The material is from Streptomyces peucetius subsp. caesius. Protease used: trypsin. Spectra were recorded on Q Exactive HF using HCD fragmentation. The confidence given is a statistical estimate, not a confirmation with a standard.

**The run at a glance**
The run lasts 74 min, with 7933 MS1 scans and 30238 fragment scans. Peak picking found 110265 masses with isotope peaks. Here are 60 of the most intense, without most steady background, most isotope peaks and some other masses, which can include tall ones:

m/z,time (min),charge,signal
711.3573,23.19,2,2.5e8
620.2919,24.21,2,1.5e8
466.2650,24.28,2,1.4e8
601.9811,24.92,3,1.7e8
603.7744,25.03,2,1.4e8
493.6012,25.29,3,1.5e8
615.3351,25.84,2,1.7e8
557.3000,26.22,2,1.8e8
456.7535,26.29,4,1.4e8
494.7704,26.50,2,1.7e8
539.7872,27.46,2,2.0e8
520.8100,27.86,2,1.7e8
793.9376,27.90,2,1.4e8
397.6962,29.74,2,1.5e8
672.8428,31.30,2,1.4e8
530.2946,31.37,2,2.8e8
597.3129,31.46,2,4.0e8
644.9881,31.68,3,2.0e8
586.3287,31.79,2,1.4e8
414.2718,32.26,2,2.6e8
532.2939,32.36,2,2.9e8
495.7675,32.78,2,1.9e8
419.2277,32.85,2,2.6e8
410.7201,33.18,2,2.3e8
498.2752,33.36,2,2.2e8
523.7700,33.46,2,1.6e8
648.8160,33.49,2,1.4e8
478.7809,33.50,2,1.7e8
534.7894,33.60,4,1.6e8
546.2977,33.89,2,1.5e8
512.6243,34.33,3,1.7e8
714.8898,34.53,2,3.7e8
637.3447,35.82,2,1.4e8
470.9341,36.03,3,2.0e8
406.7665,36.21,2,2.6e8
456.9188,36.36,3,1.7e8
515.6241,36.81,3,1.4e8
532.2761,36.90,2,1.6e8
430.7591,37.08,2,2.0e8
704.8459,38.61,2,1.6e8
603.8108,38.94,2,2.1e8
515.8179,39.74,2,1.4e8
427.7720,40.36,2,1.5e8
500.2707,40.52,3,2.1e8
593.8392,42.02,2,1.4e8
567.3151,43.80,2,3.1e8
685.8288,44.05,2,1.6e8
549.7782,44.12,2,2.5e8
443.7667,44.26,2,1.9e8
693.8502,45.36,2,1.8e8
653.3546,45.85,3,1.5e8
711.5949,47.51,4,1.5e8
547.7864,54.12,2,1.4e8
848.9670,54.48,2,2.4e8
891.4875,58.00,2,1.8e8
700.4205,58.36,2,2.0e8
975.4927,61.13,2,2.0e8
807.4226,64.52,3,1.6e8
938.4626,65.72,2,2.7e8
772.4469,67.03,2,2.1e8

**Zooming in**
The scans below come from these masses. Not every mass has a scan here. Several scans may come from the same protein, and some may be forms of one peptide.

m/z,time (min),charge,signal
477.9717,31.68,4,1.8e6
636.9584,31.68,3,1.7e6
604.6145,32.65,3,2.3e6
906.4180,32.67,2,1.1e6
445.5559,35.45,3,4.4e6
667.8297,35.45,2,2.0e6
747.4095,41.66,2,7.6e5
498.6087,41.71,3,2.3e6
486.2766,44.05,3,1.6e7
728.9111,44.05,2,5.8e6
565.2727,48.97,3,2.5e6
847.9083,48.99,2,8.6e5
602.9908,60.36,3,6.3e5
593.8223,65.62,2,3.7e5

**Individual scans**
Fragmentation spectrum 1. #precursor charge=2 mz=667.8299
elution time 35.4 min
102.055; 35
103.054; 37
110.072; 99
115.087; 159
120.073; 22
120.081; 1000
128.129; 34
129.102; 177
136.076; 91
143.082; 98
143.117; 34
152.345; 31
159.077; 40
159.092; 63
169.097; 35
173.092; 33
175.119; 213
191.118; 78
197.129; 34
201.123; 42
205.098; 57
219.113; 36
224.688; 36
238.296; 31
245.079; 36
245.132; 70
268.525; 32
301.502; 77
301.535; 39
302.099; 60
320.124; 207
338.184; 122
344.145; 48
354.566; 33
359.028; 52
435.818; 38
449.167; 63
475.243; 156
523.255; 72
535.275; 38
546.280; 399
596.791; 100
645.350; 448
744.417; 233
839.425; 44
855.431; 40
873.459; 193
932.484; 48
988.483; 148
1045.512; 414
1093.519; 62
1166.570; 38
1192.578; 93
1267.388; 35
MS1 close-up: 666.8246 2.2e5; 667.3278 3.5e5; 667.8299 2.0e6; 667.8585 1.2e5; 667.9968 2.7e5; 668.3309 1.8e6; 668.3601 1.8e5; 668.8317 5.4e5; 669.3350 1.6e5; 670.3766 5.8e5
Peak identities: 102.06 is immonium E, 110.07 is immonium H, 115.09 is a2, 120.08 is immonium F, 136.08 is immonium Y, 143.08 is b2, 175.12 is y1, 191.12 is internal AF-28, 205.10 is internal FG, 219.11 is internal AF, 245.08 is internal DE, 302.10 is internal GDE, 320.12 is internal FGD, 338.18 is y2, 344.15 is internal DEV, 449.17 is internal FGDE, 475.24 is y3, 523.26 is y9^2, 546.28 is y4, 596.79 is y10^2, 645.35 is y5, 744.42 is y6, 873.46 is y7, 988.48 is y8, 1045.51 is y9, 1192.58 is y10
ID: AAFGDEVVAHYR - almost certain

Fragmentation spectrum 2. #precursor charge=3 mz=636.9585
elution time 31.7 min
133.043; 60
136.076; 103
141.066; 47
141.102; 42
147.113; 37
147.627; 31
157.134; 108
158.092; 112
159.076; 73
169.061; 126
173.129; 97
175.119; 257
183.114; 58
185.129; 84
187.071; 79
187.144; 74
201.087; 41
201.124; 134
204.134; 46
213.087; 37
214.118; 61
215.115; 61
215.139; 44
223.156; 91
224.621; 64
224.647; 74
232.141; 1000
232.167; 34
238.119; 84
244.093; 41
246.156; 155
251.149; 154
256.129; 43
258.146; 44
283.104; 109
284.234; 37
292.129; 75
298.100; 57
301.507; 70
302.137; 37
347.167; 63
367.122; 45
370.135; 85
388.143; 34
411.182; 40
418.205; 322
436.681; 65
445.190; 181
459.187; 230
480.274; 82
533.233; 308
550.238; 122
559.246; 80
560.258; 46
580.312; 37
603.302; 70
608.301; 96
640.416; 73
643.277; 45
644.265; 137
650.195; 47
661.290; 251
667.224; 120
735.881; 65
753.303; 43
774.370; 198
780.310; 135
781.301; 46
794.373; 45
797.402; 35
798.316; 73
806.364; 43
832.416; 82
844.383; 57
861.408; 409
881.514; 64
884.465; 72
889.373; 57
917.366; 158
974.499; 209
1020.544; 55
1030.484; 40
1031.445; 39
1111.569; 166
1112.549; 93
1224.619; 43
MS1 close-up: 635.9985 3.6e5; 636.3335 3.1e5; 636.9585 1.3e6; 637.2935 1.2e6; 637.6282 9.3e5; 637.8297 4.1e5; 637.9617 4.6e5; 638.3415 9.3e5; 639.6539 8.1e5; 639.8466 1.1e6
Peak identities: 133.04 is immonium C(cam), 158.09 is y1-17, 159.08 is a2, 169.06 is b2-18, 173.13 is internal LS-28, 175.12 is y1, 183.11 is internal LS-18, 187.07 is b2, 201.12 is internal LS, 215.12 is y2-17, 223.16 is internal HI-28, 232.14 is y2, 244.09 is internal QD, 251.15 is internal HI, 283.10 is b3-18, 347.17 is y3, 370.14 is b4-18, 388.14 is b4, 411.18 is internal C[+57.0215]HI, 418.21 is y4, 459.19 is b8-18^2, 533.23 is y5, 559.25 is b10-18^2, 643.28 is y6-18, 644.27 is y6-17, 661.29 is y6, 667.22 is b6-18, 774.37 is y7, 780.31 is b7-18, 781.30 is b7-17, 798.32 is b7, 844.38 is y8-17, 861.41 is y8, 917.37 is b8-18, 974.50 is y9, 1031.45 is b9-17, 1224.62 is y11
ID: EGNSC[+57.0215]HIHLSLQDADGR - almost certain

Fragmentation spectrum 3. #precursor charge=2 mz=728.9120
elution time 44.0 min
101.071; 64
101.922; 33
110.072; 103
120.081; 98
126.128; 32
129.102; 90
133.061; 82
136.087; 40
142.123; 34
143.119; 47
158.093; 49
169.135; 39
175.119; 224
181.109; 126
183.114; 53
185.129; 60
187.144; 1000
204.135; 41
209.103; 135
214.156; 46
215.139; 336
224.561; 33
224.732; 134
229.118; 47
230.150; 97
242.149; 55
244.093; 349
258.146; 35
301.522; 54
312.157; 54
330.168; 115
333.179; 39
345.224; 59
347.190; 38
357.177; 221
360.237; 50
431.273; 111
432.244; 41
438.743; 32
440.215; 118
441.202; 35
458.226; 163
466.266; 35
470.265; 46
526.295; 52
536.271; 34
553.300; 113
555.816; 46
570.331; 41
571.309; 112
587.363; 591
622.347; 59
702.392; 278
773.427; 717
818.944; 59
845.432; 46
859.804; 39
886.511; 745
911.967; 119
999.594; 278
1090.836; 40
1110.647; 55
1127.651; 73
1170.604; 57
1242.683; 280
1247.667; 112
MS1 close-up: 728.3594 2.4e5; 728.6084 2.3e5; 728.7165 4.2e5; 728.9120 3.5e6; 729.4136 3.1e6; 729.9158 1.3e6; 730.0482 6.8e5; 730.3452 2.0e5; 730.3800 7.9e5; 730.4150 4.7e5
Peak identities: 101.07 is immonium Q, 158.09 is y1-17, 175.12 is y1, 185.13 is internal LA, 187.14 is a2, 214.16 is internal QL-28, 215.14 is b2, 229.12 is internal ID, 242.15 is internal QL, 244.09 is internal DQ, 312.16 is b3-18, 330.17 is b3, 357.18 is internal IDQ, 360.24 is y3, 431.27 is y4, 440.22 is b4-18, 441.20 is b4-17, 458.23 is b4, 470.27 is internal IDQL, 553.30 is b5-18, 555.82 is y11-17^2, 570.33 is y6-17, 571.31 is b5, 587.36 is y6, 702.39 is y7, 773.43 is y8, 886.51 is y9, 999.59 is y10, 1127.65 is y11, 1242.68 is y12
ID: TIDQLLADGVAGKR - almost certain

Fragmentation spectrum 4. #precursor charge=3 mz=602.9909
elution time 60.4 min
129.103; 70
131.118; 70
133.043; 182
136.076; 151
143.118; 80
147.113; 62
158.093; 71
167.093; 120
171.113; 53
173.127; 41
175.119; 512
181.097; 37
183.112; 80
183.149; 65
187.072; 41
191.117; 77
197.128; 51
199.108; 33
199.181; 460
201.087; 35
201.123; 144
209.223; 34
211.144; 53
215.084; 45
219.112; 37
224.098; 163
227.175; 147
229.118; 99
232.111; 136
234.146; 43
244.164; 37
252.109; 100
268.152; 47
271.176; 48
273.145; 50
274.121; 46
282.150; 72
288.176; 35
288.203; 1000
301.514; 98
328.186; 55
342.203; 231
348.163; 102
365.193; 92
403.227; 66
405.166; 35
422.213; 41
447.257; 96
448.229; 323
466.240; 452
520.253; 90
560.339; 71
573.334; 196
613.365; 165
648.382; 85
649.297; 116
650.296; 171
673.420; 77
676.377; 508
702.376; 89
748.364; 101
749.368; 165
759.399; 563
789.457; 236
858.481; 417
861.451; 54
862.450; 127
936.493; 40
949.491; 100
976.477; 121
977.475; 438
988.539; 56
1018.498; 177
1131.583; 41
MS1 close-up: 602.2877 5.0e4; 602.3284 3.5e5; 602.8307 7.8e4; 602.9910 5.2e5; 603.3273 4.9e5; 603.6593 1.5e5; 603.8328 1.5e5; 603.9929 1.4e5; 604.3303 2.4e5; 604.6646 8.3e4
Peak identities: 133.04 is immonium C(cam), 143.12 is internal GL-28, 158.09 is y1-17, 167.09 is a1, 171.11 is internal GL, 175.12 is y1, 181.10 is internal TP-18, 183.15 is internal PI-28, 187.07 is internal GE, 199.11 is internal TP, 199.18 is internal IL-28, 201.12 is internal LD-28, 211.14 is internal PI, 227.18 is internal IL, 229.12 is internal LD, 252.11 is b2, 271.18 is y2-17, 273.15 is b5-18^2, 274.12 is internal LC[+57.0215], 282.15 is b5^2, 288.20 is y2, 342.20 is internal LDI, 365.19 is b3, 403.23 is y3, 448.23 is b4-18, 466.24 is b4, 573.33 is y5, 648.38 is a6, 676.38 is b6, 702.38 is y6, 759.40 is y7, 789.46 is b7, 949.49 is b8, 1018.50 is y9, 1131.58 is y10
ID: [+57.0215]-HGLTPILC[+57.0215]VGEGLDIR - about even; H[+57.0215]GLTPILC[+57.0215]VGEGLDIR - less likely

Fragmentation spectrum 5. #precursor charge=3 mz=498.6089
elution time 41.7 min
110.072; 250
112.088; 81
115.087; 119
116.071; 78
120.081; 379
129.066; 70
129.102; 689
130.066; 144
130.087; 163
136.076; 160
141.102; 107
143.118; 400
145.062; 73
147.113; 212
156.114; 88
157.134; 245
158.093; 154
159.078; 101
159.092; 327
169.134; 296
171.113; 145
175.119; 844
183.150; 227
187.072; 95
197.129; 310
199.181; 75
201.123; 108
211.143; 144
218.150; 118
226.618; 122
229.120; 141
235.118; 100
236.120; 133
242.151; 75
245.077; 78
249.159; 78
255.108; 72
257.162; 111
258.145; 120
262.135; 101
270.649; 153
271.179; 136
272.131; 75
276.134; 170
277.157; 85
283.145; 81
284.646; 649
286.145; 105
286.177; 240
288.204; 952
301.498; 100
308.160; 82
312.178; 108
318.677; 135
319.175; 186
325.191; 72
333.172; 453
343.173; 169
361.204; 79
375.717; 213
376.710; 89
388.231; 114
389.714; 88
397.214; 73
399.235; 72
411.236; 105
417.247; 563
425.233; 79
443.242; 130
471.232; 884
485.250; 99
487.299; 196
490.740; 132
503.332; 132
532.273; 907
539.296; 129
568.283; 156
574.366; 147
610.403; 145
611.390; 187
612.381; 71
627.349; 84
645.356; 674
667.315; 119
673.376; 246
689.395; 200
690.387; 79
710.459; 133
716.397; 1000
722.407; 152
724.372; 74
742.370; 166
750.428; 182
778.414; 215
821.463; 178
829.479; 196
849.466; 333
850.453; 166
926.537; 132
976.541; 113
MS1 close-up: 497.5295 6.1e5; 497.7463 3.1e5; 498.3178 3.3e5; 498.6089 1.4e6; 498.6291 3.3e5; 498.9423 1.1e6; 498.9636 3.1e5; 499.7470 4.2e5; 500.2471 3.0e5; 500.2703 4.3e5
Peak identities: 112.09 is immonium R-17, 158.09 is y1-17, 159.08 is a2, 175.12 is y1, 183.15 is internal PL-28, 187.07 is b2, 201.12 is internal LD-28, 211.14 is internal PL, 229.12 is internal LD, 236.12 is b4^2, 245.08 is internal DE, 271.18 is y2-17, 276.13 is b5-17^2, 284.65 is b5^2, 288.20 is y2, 333.17 is b6^2, 343.17 is b3, 389.71 is b7^2, 399.24 is y3-18, 417.25 is y3, 425.23 is b8^2, 471.23 is b4, 532.27 is y4, 539.30 is b10^2, 568.28 is b5, 627.35 is y5-18, 645.36 is y5, 716.40 is y6, 750.43 is a7, 778.41 is b7, 821.46 is a8, 829.48 is y7, 849.47 is b8, 926.54 is y8
ID: ADRQPPLALDELR - almost certain

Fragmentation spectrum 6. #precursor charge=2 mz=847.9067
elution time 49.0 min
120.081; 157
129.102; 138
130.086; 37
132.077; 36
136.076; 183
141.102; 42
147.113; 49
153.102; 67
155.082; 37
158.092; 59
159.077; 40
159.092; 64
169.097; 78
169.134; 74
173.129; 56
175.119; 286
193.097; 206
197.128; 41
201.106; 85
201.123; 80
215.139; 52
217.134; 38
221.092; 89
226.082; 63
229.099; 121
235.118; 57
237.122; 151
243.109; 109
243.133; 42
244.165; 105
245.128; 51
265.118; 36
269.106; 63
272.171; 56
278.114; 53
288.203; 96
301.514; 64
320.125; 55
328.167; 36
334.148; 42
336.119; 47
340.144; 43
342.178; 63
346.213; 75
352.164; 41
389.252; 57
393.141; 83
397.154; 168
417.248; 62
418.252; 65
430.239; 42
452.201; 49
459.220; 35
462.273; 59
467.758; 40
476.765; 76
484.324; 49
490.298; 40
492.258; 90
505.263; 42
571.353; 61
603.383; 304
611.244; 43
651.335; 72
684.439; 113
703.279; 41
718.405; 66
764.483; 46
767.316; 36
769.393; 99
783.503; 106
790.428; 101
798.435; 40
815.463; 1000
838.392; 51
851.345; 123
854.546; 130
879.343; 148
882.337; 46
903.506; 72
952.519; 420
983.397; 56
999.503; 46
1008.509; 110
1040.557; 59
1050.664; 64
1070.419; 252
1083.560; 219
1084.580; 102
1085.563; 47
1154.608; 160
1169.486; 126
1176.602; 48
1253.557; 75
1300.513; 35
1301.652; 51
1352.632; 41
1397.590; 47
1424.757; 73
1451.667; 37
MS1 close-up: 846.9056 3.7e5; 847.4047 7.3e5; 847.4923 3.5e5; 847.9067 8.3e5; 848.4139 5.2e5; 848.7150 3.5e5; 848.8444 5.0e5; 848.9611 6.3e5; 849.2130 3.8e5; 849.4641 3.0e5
Peak identities: 120.08 is immonium F, 136.08 is immonium Y, 158.09 is y1-17, 175.12 is y1, 193.10 is a2, 197.13 is internal LT-18, 215.14 is internal LT, 221.09 is b2, 235.12 is internal HP, 269.11 is internal MH, 278.11 is b3, 288.20 is y2, 320.13 is internal GDF, 336.12 is internal YGD, 340.14 is internal AMH, 389.25 is y3, 393.14 is b4, 467.76 is y8-18^2, 476.77 is y8^2, 490.30 is y4, 603.38 is y5, 611.24 is b6, 651.34 is y11^2, 718.41 is y6, 798.44 is y7-17, 815.46 is y7, 838.39 is parent-18^2, 851.35 is a8, 879.34 is b8, 952.52 is y8, 1083.56 is y9, 1154.61 is y10, 1301.65 is y11
ID: GYGDFAMHPDLTTLR as its M+1 isotope - almost certain

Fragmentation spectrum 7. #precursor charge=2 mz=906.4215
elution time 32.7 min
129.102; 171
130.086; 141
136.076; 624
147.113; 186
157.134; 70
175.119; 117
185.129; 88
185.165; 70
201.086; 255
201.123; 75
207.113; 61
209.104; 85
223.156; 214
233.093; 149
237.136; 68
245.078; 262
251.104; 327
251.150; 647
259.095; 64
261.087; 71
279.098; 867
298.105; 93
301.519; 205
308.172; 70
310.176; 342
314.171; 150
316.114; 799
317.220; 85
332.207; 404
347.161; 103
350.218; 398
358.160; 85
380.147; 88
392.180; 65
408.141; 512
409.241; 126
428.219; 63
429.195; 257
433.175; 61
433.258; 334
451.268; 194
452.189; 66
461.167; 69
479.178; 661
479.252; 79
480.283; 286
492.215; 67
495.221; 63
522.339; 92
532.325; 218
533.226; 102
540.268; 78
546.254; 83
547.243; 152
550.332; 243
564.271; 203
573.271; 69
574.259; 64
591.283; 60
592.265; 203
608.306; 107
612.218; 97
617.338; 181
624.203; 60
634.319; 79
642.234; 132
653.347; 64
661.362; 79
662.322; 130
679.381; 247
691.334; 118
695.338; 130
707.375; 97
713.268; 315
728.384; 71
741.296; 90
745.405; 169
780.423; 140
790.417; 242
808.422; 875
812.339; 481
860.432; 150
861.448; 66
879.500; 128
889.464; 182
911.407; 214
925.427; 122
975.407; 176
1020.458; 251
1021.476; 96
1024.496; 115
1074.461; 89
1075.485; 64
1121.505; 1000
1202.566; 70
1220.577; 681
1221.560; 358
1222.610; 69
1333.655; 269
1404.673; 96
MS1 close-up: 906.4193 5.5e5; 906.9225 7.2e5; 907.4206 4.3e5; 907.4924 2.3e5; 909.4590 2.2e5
Peak identities: 129.10 is y1-18, 130.09 is y1-17, 136.08 is immonium Y, 147.11 is y1, 251.10 is a2, 261.09 is b2-18, 279.10 is b2, 298.11 is internal DEA-18, 308.17 is internal HAV, 310.18 is y2, 314.17 is internal EAL, 316.11 is internal DEA, 380.15 is a3, 408.14 is b3, 409.24 is y3, 429.20 is internal DEAL, 452.19 is internal DQHA, 461.17 is b4-18, 479.18 is b4, 480.28 is y4, 564.27 is a5, 574.26 is b5-18, 592.27 is b5, 617.34 is y5, 691.33 is b6, 728.38 is y6-17, 745.41 is y6, 860.43 is y7, 1020.46 is y8, 1121.51 is y9, 1202.57 is y10-18, 1220.58 is y10, 1333.66 is y11
ID: YDEALVTC[+57.0215]DQHAVYK - almost certain

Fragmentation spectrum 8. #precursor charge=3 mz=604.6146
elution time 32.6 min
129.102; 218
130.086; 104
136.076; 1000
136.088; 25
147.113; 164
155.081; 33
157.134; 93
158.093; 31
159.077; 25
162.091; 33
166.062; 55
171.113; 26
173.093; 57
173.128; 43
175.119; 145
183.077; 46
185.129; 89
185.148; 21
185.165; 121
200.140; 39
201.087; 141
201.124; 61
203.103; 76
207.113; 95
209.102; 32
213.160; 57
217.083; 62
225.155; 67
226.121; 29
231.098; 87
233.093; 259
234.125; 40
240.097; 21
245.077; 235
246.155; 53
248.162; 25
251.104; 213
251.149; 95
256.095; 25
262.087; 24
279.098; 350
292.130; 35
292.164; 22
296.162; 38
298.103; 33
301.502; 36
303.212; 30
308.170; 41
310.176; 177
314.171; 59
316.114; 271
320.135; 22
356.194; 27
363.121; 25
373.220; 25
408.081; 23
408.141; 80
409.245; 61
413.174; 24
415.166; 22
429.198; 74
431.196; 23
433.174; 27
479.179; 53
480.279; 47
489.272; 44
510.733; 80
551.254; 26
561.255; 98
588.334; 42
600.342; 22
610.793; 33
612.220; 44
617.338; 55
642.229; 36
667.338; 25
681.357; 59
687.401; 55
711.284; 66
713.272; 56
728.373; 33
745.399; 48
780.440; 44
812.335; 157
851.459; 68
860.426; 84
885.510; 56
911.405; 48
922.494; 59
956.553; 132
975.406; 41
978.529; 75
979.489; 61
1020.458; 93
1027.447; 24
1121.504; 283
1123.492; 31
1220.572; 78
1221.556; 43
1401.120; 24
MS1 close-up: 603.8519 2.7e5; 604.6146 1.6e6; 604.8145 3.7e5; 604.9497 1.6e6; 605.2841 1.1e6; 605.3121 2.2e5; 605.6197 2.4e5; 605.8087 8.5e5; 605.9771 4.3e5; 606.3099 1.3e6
The same neutral mass as scan 7, at another charge and at about the same time. The peaks in common include scan 7's y3, y4, y5, y6, y7, y8, y9 and y10.
Peak identities: 129.10 is y1-18, 130.09 is y1-17, 136.08 is immonium Y, 147.11 is y1, 251.10 is a2, 279.10 is b2, 292.16 is y2-18, 296.16 is internal EAL-18, 298.10 is internal DEA-18, 308.17 is internal HAV, 310.18 is y2, 314.17 is internal EAL, 316.11 is internal DEA, 408.14 is b3, 409.25 is y3, 429.20 is internal DEAL, 479.18 is b4, 480.28 is y4, 510.73 is y8^2, 561.26 is y9^2, 610.79 is y10^2, 617.34 is y5, 667.34 is y11^2, 728.37 is y6-17, 745.40 is y6, 860.43 is y7, 1020.46 is y8, 1121.50 is y9, 1220.57 is y10
ID: YDEALVTC[+57.0215]DQHAVYK - almost certain

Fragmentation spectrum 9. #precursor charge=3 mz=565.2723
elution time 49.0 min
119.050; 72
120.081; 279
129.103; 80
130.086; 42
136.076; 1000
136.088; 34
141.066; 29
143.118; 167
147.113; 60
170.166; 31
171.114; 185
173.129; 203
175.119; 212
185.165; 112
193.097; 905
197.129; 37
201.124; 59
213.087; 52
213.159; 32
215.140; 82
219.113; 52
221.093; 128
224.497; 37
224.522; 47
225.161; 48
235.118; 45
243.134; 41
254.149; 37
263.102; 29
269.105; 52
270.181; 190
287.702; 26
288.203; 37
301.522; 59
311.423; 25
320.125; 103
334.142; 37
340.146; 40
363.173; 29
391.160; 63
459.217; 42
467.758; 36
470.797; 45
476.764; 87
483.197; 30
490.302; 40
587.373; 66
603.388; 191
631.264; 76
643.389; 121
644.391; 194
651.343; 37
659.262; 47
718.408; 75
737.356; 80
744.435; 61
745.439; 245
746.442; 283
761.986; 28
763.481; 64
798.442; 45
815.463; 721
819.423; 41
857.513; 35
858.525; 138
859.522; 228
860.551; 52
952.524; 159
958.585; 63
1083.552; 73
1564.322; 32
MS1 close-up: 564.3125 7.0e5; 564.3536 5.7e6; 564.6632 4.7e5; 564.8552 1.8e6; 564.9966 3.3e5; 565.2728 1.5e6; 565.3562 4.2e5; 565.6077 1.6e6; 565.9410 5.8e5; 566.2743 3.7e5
Peak identities: 120.08 is immonium F, 136.08 is immonium Y, 175.12 is y1, 193.10 is a2, 197.13 is internal LT-18, 213.09 is internal PD, 215.14 is internal LT, 219.11 is internal FA, 221.09 is b2, 235.12 is internal HP, 263.10 is internal DF, 269.11 is internal MH, 288.20 is y2, 320.13 is internal GDF, 334.14 is internal DFA, 340.15 is internal AMH, 391.16 is internal GDFA, 467.76 is y8-18^2, 476.76 is y8^2, 490.30 is y4, 603.39 is y5, 651.34 is y11^2, 718.41 is y6, 737.36 is y13^2, 798.44 is y7-17, 815.46 is y7, 952.52 is y8, 1083.55 is y9
ID: GYGDFAMHPDLTTLR - almost certain

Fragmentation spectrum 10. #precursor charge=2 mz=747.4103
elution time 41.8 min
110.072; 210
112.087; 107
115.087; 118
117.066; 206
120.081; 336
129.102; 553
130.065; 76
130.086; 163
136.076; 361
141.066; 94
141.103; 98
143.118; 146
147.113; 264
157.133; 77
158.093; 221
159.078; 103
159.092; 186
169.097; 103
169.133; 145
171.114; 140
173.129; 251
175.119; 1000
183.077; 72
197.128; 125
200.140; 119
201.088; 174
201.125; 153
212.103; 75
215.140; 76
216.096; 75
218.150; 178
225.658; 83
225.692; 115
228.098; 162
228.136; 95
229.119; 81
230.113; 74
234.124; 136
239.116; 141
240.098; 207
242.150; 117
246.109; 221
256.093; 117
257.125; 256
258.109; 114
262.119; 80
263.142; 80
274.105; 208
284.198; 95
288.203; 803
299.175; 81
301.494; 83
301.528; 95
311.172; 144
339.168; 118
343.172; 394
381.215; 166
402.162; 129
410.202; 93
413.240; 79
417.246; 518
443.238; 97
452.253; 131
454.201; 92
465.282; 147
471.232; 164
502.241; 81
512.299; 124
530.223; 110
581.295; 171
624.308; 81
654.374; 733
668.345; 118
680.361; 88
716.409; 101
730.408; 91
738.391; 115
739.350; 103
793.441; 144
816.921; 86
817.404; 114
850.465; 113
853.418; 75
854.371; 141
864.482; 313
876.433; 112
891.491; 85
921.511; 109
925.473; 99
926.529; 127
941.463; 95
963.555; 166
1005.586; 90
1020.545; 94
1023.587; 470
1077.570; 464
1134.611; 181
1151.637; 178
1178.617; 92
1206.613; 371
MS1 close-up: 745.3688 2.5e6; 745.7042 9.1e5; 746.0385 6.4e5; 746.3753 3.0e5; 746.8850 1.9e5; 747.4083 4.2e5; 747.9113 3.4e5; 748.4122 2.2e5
Same neutral mass as scan 5, in a different charge state and at about the same time. The peaks in common include scan 5's b3, b4, y1, y2, y3 and y8.
Peak identities: 112.09 is immonium R-17, 158.09 is y1-17, 159.08 is a2, 175.12 is y1, 288.20 is y2, 343.17 is b3, 413.24 is internal LALD, 417.25 is y3, 443.24 is a4, 454.20 is b4-17, 471.23 is b4, 512.30 is y9^2, 654.37 is y11^2, 926.53 is y8, 1005.59 is y9-18, 1023.59 is y9, 1077.57 is b10, 1134.61 is y10-17, 1151.64 is y10, 1178.62 is a11, 1206.61 is b11
ID: ADRQPPLALDELR - almost certain

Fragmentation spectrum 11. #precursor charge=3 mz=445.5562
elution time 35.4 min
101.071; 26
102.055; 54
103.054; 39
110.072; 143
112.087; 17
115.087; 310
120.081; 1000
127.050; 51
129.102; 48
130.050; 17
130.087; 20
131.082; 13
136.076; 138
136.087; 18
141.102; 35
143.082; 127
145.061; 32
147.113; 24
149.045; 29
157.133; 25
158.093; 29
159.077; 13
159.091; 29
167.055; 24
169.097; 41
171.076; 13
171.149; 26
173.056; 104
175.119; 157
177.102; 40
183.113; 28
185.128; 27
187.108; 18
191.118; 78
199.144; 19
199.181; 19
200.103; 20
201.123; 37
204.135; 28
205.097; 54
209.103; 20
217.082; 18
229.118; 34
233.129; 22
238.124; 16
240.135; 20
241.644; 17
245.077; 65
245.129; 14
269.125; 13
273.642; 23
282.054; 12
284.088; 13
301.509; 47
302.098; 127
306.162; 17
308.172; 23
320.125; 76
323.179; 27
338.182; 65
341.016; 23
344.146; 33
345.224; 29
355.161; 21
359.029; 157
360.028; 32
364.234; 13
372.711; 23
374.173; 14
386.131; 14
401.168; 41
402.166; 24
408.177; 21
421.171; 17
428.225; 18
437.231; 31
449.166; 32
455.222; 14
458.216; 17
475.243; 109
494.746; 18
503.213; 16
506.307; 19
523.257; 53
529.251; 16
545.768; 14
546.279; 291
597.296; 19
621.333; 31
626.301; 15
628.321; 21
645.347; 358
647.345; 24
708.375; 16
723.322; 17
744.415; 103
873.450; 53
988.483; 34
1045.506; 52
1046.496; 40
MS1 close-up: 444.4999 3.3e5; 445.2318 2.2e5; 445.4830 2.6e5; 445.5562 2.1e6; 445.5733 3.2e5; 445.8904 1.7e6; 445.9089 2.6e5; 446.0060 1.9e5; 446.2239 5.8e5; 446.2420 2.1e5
Same neutral mass as scan 1, in a different charge state and at about the same time. The peaks in common include scan 1's y3, y4, y5, y6, y7, y8, y9 and y9^2.
Peak identities: 102.06 is immonium E, 110.07 is immonium H, 112.09 is immonium R-17, 115.09 is a2, 120.08 is immonium F, 136.08 is immonium Y, 143.08 is b2, 145.06 is internal GD-28, 158.09 is y1-17, 171.15 is internal VV-28, 173.06 is internal GD, 175.12 is y1, 177.10 is internal FG-28, 199.14 is internal VV, 201.12 is internal EV-28, 205.10 is internal FG, 209.10 is internal AH, 217.08 is internal DE-28, 229.12 is internal EV, 238.12 is y3^2, 245.08 is internal DE, 273.64 is y4^2, 284.09 is internal GDE-18, 302.10 is internal GDE, 308.17 is internal VAH, 320.13 is internal FGD, 323.18 is y5^2, 338.18 is y2, 344.15 is internal DEV, 372.71 is y6^2, 401.17 is internal GDEV, 428.23 is y7-18^2, 437.23 is y7^2, 449.17 is internal FGDE, 458.22 is y3-17, 475.24 is y3, 494.75 is y8^2, 523.26 is y9^2, 529.25 is y4-17, 546.28 is y4, 628.32 is y5-17, 645.35 is y5, 744.42 is y6, 873.45 is y7, 988.48 is y8, 1045.51 is y9
ID: AAFGDEVVAHYR - almost certain

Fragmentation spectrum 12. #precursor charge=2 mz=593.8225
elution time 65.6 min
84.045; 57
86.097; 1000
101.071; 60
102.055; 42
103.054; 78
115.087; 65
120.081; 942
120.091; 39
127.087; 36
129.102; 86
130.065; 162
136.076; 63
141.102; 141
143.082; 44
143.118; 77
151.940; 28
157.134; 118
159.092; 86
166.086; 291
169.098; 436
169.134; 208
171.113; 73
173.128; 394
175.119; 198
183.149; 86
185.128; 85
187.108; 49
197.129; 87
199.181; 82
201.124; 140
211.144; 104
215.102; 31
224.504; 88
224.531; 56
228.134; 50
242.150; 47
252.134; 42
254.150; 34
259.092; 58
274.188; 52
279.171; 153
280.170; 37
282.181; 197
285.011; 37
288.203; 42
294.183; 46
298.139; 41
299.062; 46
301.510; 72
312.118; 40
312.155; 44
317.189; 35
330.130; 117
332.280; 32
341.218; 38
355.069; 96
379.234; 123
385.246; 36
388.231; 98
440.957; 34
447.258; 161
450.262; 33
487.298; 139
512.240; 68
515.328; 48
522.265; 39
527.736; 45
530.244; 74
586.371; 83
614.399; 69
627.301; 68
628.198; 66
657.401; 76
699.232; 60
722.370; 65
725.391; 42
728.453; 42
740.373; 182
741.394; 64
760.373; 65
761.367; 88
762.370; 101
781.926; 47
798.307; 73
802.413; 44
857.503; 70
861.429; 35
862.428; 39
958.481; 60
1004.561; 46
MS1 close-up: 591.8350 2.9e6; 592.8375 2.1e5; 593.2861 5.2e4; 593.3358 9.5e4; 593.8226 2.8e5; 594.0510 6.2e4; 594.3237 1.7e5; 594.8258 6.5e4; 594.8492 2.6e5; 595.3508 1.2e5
Peak identities: 84.05 is immonium E-18, 86.10 is immonium L/I, 102.06 is immonium E, 120.08 is immonium F, 166.09 is y1, 173.13 is a2, 201.12 is b2, 279.17 is y2, 282.18 is internal APL, 298.14 is internal EAP, 312.12 is internal EEA-18, 312.16 is b3-18, 330.13 is internal EEA, 379.23 is internal APLP, 447.26 is y4, 512.24 is b5-18, 530.24 is b5, 627.30 is b6, 657.40 is y6, 722.37 is b7-18, 740.37 is b7
ID: TVEEAPLPALF - almost certain

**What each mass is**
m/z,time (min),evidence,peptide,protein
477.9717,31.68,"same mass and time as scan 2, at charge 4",EGNSC[+57.0215]HIHLSLQDADGR,Glutamine synthetase family protein (A0ABY6I2R4)
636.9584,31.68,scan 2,EGNSC[+57.0215]HIHLSLQDADGR,Glutamine synthetase family protein (A0ABY6I2R4)
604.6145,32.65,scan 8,YDEALVTC[+57.0215]DQHAVYK,Glutamine synthetase family protein (A0ABY6I2R4)
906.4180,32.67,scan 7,YDEALVTC[+57.0215]DQHAVYK,Glutamine synthetase family protein (A0ABY6I2R4)
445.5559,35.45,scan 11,AAFGDEVVAHYR,Glutamine synthetase family protein (A0ABY6I2R4)
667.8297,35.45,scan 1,AAFGDEVVAHYR,Glutamine synthetase family protein (A0ABY6I2R4)
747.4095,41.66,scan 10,ADRQPPLALDELR,Glutamine synthetase family protein (A0ABY6I2R4)
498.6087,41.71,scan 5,ADRQPPLALDELR,Glutamine synthetase family protein (A0ABY6I2R4)
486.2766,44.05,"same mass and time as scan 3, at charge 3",TIDQLLADGVAGKR,-
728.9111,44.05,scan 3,TIDQLLADGVAGKR,-
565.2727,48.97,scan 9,GYGDFAMHPDLTTLR,Glutamine synthetase family protein (A0ABY6I2R4)
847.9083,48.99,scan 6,GYGDFAMHPDLTTLR as its M+1 isotope,Glutamine synthetase family protein (A0ABY6I2R4)
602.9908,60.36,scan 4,[+57.0215]-HGLTPILC[+57.0215]VGEGLDIR (uncertain),-
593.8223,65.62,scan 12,TVEEAPLPALF,-

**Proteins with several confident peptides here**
- Scans 1, 2, 5, 6, 7, 8, 9, 10 and 11: 5 peptides of Glutamine synthetase family protein (OGH68_06730, A0ABY6I2R4). These scans cover residues 2-14, 82-96, 221-235, 259-275 and 417-428 of its 454 residues.